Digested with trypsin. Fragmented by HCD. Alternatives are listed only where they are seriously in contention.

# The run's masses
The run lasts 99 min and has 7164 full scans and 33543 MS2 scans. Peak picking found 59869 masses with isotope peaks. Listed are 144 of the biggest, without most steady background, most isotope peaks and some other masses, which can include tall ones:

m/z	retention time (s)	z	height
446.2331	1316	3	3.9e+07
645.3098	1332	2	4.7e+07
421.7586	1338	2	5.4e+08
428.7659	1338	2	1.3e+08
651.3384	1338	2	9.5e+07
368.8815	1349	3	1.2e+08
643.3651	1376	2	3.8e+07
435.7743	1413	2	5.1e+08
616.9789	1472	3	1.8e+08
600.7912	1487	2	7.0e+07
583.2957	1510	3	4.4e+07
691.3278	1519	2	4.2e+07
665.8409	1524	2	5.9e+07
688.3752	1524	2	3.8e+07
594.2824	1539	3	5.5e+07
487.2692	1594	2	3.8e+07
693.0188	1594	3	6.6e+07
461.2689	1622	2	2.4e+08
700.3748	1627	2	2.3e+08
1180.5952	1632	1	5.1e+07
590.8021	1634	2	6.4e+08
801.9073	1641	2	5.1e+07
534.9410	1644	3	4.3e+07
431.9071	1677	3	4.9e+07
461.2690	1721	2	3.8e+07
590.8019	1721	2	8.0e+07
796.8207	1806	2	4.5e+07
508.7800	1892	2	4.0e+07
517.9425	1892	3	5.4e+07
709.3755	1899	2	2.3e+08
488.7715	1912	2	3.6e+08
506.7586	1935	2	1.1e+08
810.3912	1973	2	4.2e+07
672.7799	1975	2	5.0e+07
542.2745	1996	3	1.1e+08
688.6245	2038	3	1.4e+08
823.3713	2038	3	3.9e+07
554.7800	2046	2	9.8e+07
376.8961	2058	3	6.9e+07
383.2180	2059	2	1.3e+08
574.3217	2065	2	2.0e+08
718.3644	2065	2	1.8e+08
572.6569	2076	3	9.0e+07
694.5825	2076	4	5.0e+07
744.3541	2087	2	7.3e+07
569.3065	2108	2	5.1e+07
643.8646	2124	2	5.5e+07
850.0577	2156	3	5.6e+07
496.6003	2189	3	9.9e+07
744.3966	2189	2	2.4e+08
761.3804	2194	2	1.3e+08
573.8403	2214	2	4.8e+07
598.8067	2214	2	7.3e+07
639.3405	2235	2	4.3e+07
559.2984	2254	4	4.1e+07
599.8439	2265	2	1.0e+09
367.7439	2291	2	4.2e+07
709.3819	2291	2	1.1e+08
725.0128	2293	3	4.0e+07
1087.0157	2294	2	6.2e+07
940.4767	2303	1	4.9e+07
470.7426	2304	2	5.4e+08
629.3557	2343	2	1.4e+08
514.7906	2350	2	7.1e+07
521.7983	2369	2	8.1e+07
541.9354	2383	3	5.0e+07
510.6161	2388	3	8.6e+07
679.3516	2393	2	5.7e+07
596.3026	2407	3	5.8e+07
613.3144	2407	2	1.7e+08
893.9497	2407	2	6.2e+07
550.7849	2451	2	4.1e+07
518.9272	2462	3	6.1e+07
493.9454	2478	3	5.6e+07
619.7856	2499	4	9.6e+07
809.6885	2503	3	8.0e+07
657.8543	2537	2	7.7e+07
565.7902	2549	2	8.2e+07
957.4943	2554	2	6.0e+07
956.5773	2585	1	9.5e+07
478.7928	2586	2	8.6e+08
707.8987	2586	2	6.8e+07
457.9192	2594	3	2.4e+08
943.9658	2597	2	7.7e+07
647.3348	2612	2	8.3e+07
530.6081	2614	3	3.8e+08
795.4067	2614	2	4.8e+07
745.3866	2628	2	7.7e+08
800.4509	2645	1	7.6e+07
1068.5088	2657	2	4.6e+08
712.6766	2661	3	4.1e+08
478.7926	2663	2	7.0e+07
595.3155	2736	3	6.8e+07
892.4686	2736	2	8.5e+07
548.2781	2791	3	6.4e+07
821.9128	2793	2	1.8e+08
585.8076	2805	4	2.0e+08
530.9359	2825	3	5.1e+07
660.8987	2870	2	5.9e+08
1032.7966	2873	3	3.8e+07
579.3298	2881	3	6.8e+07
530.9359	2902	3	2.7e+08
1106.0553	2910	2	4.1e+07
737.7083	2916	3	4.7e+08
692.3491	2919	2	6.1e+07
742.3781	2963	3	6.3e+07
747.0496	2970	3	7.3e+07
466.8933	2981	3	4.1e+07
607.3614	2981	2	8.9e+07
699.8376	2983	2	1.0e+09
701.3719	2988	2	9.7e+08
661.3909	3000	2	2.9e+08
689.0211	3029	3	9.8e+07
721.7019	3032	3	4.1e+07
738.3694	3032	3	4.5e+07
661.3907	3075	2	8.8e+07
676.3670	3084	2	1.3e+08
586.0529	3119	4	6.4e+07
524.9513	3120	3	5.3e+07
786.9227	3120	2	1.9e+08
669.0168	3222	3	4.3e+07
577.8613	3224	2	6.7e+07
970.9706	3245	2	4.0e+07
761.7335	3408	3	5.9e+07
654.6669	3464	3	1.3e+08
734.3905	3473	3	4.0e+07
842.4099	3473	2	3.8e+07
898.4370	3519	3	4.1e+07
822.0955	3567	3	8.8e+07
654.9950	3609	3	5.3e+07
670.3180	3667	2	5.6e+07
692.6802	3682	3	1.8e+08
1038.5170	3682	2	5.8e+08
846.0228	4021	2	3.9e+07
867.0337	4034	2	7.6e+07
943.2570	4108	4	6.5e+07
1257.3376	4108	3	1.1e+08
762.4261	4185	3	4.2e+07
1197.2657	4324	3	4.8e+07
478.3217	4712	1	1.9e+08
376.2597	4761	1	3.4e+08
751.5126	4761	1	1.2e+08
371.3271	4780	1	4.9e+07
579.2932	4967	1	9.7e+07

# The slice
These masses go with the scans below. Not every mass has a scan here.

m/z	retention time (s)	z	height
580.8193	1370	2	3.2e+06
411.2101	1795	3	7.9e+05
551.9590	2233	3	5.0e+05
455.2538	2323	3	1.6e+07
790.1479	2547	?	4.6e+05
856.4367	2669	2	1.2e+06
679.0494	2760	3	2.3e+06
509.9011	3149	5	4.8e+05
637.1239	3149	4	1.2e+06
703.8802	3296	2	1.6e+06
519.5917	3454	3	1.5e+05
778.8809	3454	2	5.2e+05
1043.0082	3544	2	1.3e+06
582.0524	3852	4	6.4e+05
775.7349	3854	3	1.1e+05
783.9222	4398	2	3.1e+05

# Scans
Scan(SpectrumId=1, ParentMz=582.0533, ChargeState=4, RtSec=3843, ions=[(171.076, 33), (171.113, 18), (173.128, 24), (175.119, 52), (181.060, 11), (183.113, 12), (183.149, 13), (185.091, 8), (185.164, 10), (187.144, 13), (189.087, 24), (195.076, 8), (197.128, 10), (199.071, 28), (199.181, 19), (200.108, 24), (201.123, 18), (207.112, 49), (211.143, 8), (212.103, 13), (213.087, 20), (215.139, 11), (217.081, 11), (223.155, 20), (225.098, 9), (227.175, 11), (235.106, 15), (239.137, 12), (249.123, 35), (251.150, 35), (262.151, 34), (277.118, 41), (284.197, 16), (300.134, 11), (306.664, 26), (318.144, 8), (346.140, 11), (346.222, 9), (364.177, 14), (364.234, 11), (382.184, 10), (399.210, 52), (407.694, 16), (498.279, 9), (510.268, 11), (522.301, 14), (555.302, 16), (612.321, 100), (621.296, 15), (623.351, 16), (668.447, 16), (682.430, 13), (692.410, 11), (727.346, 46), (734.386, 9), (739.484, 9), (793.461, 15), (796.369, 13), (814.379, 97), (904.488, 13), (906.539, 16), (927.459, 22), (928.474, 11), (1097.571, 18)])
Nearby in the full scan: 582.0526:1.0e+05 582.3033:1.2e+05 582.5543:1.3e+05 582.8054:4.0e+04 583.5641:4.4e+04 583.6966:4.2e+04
Candidate peptides: {"ESFETGTLHLIGLLSDGGVHSR": "99%"}
Peak labels:
171.113 → internal IG
173.128 → internal LS-CO
175.119 → y1
183.113 → internal LS-H2O
187.144 → internal TL-CO
189.087 → a2
197.128 → internal TL-H2O
199.071 → b2-H2O
199.181 → internal LI-CO
200.108 → y3^2
201.123 → internal LS
207.112 → internal SF-CO
215.139 → internal TL
217.081 → b2
223.155 → internal LH-CO
225.098 → internal HS
227.175 → internal LI
235.106 → internal SF
249.123 → internal FE-CO
251.150 → internal LH
262.151 → y2
277.118 → internal FE
284.197 → internal LIG
306.664 → y6^2
346.140 → b3-H2O
364.177 → y7^2
364.234 → internal LHL
382.184 → y3-NH3
399.210 → y3
407.694 → y8^2
498.279 → y4
555.302 → y5
612.321 → y6
727.346 → y7
796.369 → y8-H2O
814.379 → y8
927.459 → y9
1097.571 → y11

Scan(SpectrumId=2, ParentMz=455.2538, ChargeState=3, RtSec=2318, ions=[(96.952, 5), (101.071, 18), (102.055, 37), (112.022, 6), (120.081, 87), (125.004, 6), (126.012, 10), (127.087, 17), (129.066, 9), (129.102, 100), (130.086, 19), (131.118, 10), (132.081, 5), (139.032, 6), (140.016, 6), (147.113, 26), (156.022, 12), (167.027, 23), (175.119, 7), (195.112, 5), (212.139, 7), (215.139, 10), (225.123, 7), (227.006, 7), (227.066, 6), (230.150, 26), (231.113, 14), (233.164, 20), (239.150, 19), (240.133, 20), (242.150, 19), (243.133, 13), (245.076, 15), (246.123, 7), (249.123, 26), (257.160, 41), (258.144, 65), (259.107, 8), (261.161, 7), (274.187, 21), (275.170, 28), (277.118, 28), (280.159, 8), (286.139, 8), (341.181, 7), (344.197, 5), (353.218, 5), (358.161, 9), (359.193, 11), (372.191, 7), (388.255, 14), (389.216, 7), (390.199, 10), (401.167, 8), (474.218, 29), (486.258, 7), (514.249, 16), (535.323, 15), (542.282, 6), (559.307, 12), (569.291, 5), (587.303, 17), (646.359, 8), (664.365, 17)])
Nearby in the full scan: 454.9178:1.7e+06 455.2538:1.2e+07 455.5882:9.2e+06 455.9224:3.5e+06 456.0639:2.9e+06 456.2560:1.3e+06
Candidate peptides: {"TKEDIIEFIQK": "99%"}
Peak labels:
101.071 → Q immonium
102.055 → E immonium
120.081 → F immonium
129.102 → y1-H2O
130.086 → y1-NH3
147.113 → y1
212.139 → b2-H2O
230.150 → b2
257.160 → y2-H2O
258.144 → y2-NH3
275.170 → y2
341.181 → b3-H2O
358.161 → internal EDI
359.193 → b3
372.191 → internal IEF-H2O
388.255 → y3
389.216 → internal FIQ
390.199 → internal IEF
474.218 → b4
486.258 → internal KEDI
535.323 → y4
559.307 → a5
569.291 → b5-H2O
587.303 → b5
646.359 → y5-H2O
664.365 → y5

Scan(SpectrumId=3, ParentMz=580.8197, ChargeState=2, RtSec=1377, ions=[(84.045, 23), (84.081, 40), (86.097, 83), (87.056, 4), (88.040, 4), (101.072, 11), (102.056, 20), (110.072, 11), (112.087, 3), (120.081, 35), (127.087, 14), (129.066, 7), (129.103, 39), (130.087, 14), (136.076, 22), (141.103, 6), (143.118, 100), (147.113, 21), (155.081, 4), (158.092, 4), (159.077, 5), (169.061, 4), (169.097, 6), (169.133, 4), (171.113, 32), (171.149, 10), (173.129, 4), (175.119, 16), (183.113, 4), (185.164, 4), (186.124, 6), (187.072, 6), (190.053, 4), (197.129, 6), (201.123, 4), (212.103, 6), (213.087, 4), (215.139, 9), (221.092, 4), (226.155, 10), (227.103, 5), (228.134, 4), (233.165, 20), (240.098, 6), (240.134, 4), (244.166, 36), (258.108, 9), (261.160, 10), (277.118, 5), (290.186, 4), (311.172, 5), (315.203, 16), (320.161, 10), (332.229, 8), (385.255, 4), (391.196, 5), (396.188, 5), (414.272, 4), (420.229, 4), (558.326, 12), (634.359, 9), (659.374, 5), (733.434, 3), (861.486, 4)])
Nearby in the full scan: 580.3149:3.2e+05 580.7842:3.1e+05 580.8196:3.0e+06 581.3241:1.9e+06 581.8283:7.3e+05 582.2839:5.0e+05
Candidate peptides: {"AVEGAVGYVAPK": "99%"}
Peak labels:
84.045 → E-H2O immonium
84.081 → K-NH3 immonium
102.056 → E immonium
129.103 → y1-H2O
130.087 → y1-NH3
136.076 → Y immonium
143.118 → a2
147.113 → y1
171.113 → b2
226.155 → y2-H2O
228.134 → internal GAV
240.098 → internal EGA-H2O
244.166 → y2
258.108 → internal EGA
315.203 → y3
320.161 → internal VGY
391.196 → internal AVGY
414.272 → y4
634.359 → y6
861.486 → y9

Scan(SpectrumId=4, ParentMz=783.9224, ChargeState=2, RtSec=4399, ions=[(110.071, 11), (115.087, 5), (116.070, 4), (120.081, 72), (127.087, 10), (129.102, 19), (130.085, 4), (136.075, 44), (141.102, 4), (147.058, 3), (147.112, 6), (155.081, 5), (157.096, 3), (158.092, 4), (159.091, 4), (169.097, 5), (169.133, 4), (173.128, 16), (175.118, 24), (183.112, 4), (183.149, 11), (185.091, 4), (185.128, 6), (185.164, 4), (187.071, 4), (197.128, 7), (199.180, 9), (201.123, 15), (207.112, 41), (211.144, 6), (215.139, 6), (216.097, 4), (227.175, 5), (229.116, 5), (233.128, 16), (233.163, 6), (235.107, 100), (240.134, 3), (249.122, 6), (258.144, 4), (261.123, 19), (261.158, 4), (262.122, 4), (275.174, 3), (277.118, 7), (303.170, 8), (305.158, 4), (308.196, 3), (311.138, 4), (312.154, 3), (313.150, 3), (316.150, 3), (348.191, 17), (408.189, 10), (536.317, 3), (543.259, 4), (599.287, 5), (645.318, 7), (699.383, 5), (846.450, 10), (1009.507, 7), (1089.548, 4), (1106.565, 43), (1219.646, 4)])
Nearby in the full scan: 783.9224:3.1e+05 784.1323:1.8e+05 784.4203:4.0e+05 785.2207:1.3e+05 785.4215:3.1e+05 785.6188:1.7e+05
Candidate peptides: {"YALLPYFYTLFR": "99%"}
Peak labels:
120.081 → F immonium
136.075 → Y immonium
158.092 → y1-NH3
175.118 → y1
183.149 → internal LP-CO
185.128 → internal AL
197.128 → internal TL-H2O
199.180 → internal LL-CO
207.112 → a2
211.144 → internal LP
215.139 → internal TL
227.175 → internal LL
233.128 → internal PY-CO
233.163 → internal LF-CO
235.107 → b2
261.123 → internal PY
261.158 → internal LF
305.158 → y2-NH3
311.138 → internal YF
348.191 → b3
408.189 → internal PYF
536.317 → y4
699.383 → y5
846.450 → y6
1009.507 → y7
1106.565 → y8
1219.646 → y9

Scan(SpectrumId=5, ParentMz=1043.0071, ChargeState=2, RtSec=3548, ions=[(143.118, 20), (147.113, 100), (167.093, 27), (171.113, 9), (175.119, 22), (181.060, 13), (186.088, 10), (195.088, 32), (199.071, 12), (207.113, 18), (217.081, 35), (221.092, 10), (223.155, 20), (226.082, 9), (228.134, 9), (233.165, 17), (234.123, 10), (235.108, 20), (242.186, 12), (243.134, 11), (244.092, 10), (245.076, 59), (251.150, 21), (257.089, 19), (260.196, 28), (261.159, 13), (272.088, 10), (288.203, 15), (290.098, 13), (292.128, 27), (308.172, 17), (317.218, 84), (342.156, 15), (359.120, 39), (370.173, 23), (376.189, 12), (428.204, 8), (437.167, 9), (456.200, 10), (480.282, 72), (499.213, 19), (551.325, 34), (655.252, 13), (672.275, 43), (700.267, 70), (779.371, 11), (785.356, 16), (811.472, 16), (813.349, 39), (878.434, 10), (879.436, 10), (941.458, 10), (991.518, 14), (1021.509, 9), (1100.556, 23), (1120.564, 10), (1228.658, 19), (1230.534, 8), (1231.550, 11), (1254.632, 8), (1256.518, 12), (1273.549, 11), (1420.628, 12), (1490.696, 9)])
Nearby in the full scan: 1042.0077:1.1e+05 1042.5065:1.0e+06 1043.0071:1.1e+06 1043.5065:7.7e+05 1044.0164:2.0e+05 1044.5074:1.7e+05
Candidate peptides: {"DENFGHLKSSDFLMFGIK": "99%"}
Peak labels:
147.113 → y1
217.081 → a2
242.186 → y2-H2O
245.076 → b2
260.196 → y2
272.088 → internal SSD-H2O
290.098 → internal SSD
308.172 → internal GHL
317.218 → y3
342.156 → internal FGH
359.120 → b3
376.189 → internal DFL
437.167 → internal SSDF
456.200 → internal NFGH
672.275 → a6
700.267 → b6
785.356 → a7
813.349 → b7
1230.534 → b11
1490.696 → b13

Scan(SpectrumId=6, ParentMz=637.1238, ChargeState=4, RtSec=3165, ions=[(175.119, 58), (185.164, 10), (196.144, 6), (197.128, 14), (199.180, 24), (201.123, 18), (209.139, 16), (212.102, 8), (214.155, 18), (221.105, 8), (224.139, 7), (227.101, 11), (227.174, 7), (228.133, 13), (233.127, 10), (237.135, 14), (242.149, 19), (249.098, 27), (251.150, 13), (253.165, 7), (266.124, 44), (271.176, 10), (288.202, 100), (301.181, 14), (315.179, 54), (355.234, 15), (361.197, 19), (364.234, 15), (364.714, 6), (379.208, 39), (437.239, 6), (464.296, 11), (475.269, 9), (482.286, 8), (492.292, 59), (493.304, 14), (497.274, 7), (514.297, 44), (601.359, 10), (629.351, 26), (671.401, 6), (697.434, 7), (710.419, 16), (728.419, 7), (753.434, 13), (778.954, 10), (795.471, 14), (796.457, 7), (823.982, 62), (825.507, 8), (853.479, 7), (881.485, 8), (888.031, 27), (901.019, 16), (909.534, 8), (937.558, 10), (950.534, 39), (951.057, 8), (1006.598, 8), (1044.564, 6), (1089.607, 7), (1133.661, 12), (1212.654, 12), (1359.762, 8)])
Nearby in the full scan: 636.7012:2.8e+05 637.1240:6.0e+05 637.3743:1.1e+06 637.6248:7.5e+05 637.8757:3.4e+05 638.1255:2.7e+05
Candidate peptides: {"HQIIHVK[Carbamyl]GGLSLIRPPLEPEIR": "90%"}
Peak labels:
175.119 → y1
199.180 → internal II-CO
201.123 → internal LS
209.139 → internal HV-CO
214.155 → internal QI-CO
227.101 → internal EP
227.174 → internal II
228.133 → internal GGL
237.135 → internal HV
242.149 → internal QI
249.098 → b2-NH3
251.150 → internal IH
266.124 → b2
271.176 → y2-NH3
288.202 → y2
315.179 → b5^2
355.234 → internal QII
361.197 → b3-H2O
364.234 → internal IIH
364.714 → b6^2
379.208 → b3
437.239 → internal PPLE
464.296 → a4
475.269 → b4-NH3
492.292 → b4
497.274 → y4-NH3
514.297 → y4
601.359 → y10-H2O^2
629.351 → b5
710.419 → y12^2
728.419 → b6
753.434 → b20^3
795.471 → y14^2
823.982 → y15^2
853.479 → y7
901.019 → y16-NH3^2
909.534 → y16^2
950.534 → y8
1089.607 → y9-NH3

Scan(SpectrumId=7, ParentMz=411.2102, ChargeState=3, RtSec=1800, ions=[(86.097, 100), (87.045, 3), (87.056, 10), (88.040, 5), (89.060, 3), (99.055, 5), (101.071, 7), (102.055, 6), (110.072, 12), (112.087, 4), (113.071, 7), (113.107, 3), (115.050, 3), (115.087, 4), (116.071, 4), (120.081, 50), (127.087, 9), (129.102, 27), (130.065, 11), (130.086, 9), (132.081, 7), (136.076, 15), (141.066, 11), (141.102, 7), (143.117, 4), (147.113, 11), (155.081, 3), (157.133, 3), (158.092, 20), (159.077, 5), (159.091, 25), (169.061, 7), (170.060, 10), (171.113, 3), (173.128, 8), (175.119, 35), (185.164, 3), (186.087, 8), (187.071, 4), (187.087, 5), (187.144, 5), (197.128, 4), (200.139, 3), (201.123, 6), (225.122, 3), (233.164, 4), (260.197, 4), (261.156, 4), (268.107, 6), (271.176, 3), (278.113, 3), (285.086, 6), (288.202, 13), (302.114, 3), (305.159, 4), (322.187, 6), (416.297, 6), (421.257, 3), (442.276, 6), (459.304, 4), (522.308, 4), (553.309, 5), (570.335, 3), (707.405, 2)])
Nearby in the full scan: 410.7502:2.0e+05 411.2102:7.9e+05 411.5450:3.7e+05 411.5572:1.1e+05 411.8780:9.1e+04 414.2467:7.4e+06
Candidate peptides: {"NAWDASQK[Carbamyl]IR": "40%"}
Peak labels:
86.097 → L/I immonium
87.056 → a1
88.040 → D immonium
101.071 → Q immonium
112.087 → R-NH3 immonium
141.066 → internal AS-H2O
158.092 → a2
159.077 → internal AS
159.091 → W immonium
169.061 → b2-NH3
175.119 → y1
186.087 → b2
187.071 → internal DA
271.176 → y2-NH3
288.202 → y2
302.114 → internal WD
442.276 → y3-NH3
459.304 → y3
570.335 → y4-NH3

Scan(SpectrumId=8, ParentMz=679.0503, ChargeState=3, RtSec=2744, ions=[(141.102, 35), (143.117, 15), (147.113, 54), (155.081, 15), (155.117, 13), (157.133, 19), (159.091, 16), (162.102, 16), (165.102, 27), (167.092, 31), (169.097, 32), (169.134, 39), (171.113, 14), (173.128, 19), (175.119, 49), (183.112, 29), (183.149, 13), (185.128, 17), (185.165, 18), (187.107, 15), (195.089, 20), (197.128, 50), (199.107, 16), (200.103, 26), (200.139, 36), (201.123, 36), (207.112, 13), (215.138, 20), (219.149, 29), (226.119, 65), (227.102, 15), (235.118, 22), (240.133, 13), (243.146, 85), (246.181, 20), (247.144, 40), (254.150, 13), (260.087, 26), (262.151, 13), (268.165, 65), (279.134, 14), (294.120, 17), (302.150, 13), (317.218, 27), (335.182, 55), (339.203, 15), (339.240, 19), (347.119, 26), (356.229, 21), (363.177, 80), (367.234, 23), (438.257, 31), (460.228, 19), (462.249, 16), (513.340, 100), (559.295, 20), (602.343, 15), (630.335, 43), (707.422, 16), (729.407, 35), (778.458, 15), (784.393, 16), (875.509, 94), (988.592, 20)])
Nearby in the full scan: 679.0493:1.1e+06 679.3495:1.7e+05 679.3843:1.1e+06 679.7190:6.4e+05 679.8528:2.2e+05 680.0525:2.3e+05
Candidate peptides: {"AK[Carbamyl]LSSGDVFVIPAGHPVAVK": "80%", "[Carbamyl]-AKLSSGDVFVIPAGHPVAVK": "10%"}
Peak labels for the first candidate:
147.113 → y1
226.119 → b2-NH3
243.146 → b2
246.181 → y2
260.087 → internal SGD
268.165 → internal PVA
317.218 → y3
339.203 → b3-NH3
347.119 → internal SSGD
356.229 → b3
363.177 → internal PAGH
367.234 → internal PVAV
438.257 → y9^2
460.228 → internal PAGHP
513.340 → y5
559.295 → internal PAGHPV
707.422 → y7
778.458 → y8
875.509 → y9
988.592 → y10

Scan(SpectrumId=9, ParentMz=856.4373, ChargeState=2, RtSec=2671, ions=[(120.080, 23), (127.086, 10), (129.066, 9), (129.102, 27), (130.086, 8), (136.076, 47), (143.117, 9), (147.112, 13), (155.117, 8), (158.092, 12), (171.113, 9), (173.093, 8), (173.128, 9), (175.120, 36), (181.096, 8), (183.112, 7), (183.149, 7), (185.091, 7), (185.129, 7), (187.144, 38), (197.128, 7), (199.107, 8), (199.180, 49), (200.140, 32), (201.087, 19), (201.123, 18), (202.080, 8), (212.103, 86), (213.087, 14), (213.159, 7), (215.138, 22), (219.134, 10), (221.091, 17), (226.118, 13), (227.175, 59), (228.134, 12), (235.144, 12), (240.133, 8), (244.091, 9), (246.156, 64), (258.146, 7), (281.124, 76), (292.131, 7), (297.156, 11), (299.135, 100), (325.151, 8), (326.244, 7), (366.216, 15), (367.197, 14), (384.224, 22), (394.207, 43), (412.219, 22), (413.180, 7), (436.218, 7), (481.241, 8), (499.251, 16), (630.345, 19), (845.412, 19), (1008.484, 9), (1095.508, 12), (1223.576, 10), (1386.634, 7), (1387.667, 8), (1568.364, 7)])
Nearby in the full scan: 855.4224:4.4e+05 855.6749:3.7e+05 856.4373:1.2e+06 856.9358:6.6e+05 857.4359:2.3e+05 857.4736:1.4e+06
Candidate peptides: {"ILVYGASYGGELQDAR": "99%"}
Peak labels:
136.076 → Y immonium
158.092 → y1-NH3
175.120 → y1
199.180 → a2
227.175 → b2
244.091 → internal GGE
246.156 → y2
292.131 → internal YGA
326.244 → b3
845.412 → y8
1008.484 → y9
1095.508 → y10
1223.576 → y12
1386.634 → y13

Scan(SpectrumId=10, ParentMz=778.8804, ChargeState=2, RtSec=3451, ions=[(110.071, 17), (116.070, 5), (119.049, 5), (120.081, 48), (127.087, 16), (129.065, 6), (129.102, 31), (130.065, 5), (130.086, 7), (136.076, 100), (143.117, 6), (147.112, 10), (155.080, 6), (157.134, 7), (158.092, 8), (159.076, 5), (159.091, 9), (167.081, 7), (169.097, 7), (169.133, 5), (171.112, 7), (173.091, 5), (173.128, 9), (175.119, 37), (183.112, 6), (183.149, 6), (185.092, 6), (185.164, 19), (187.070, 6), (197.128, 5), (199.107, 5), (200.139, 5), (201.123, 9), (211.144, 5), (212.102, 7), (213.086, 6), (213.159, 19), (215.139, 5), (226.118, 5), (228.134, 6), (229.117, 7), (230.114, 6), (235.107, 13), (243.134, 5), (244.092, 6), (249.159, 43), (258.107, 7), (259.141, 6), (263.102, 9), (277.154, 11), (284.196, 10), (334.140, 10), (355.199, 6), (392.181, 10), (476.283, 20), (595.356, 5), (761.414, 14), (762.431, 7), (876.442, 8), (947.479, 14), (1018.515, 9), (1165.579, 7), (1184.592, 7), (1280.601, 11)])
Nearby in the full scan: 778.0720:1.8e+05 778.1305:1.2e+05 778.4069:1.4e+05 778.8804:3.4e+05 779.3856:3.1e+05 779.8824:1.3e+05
Candidate peptides: {"YIDFAADAVDLSTR": "99%"}
Peak labels:
120.081 → F immonium
136.076 → Y immonium
143.117 → internal AV-CO
158.092 → y1-NH3
159.076 → internal AD-CO
171.112 → internal AV
173.128 → internal LS-CO
175.119 → y1
183.112 → internal LS-H2O
187.070 → internal AD
201.123 → internal LS
229.117 → internal ID
235.107 → internal DF-CO
249.159 → a2
258.107 → internal AAD
259.141 → b2-H2O
263.102 → internal DF
277.154 → b2
334.140 → internal DFA
392.181 → b3
476.283 → y4
761.414 → y7
876.442 → y8
947.479 → y9
1018.515 → y10
1165.579 → y11
1280.601 → y12

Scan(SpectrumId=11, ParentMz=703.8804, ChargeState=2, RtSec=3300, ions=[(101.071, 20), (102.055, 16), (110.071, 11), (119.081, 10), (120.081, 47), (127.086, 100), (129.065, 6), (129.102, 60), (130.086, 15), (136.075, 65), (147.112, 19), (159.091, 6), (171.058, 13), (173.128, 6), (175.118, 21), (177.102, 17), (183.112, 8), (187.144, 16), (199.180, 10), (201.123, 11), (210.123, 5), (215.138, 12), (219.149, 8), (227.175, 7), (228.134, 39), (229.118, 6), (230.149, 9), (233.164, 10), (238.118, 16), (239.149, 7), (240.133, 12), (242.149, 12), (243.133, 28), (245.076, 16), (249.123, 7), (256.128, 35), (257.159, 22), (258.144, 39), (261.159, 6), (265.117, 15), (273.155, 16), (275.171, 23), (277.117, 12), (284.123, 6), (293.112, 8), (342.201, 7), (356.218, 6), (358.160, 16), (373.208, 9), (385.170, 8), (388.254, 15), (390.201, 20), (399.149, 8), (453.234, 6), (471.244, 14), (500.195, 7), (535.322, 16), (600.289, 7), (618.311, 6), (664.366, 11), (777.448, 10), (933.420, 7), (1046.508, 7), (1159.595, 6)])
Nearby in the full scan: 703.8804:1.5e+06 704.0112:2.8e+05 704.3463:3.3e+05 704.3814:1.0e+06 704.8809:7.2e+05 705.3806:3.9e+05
Against scan 2, the neutral mass is about 43.01 Da heavier. Shared peaks include scan 2's y1, y2, y3, y4 and y5. Shifted by that mass: scan 2's b2 to 273.155.
Candidate peptides: {"TK[Carbamyl]EDIIEFIQK": "65%", "[Carbamyl]-TKEDIIEFIQK": "20%"}
Peak labels for the first candidate:
101.071 → Q immonium
102.055 → E immonium
120.081 → F immonium
129.102 → y1-H2O
130.086 → y1-NH3
147.112 → y1
256.128 → b2-NH3
257.159 → y2-H2O
258.144 → y2-NH3
273.155 → b2
275.171 → y2
342.201 → internal DII
356.218 → internal IIE
358.160 → internal EDI
385.170 → b3-NH3
388.254 → y3
390.201 → internal IEF
471.244 → internal EDII
500.195 → b4-NH3
535.322 → y4
664.366 → y5
777.448 → y6

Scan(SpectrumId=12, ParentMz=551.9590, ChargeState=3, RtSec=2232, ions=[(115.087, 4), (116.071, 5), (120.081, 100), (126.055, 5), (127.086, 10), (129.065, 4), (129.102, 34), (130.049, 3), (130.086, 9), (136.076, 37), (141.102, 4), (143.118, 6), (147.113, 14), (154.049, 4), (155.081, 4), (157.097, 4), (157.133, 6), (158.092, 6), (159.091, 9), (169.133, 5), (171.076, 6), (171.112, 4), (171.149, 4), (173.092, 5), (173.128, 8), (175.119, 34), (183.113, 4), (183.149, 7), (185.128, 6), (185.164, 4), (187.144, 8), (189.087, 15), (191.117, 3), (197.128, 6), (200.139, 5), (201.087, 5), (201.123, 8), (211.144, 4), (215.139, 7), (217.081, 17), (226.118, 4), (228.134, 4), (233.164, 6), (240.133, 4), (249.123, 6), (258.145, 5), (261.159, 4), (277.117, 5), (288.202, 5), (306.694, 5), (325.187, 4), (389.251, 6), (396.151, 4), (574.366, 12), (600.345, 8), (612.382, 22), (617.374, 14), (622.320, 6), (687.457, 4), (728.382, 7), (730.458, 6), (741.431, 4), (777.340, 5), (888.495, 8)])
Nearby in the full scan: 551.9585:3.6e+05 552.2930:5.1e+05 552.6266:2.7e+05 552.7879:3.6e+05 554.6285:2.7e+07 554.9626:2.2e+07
Candidate peptides: {"M[Oxidation]KETAEAFLGK[Carbamyl]TIR": "40%"}
Peak labels:
120.081 → F immonium
158.092 → y1-NH3
175.119 → y1
288.202 → y2
389.251 → y3
600.345 → y5-NH3
617.374 → y5
730.458 → y6
777.340 → b7

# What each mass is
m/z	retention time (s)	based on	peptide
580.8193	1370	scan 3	AVEGAVGYVAPK
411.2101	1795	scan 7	NAWDASQK[Carbamyl]IR (only a guess)
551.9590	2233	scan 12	M[Oxidation]KETAEAFLGK[Carbamyl]TIR (only a guess)
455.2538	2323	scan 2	TKEDIIEFIQK
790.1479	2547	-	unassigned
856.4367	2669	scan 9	ILVYGASYGGELQDAR
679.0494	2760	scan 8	AK[Carbamyl]LSSGDVFVIPAGHPVAVK (site uncertain)
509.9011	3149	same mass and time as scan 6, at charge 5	HQIIHVK[Carbamyl]GGLSLIRPPLEPEIR
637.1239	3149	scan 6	HQIIHVK[Carbamyl]GGLSLIRPPLEPEIR
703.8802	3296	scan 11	TK[Carbamyl]EDIIEFIQK (site uncertain)
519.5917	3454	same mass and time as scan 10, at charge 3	YIDFAADAVDLSTR
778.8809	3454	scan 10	YIDFAADAVDLSTR
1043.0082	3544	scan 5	DENFGHLKSSDFLMFGIK
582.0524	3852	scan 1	ESFETGTLHLIGLLSDGGVHSR
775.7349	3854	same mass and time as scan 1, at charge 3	ESFETGTLHLIGLLSDGGVHSR
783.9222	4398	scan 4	YALLPYFYTLFR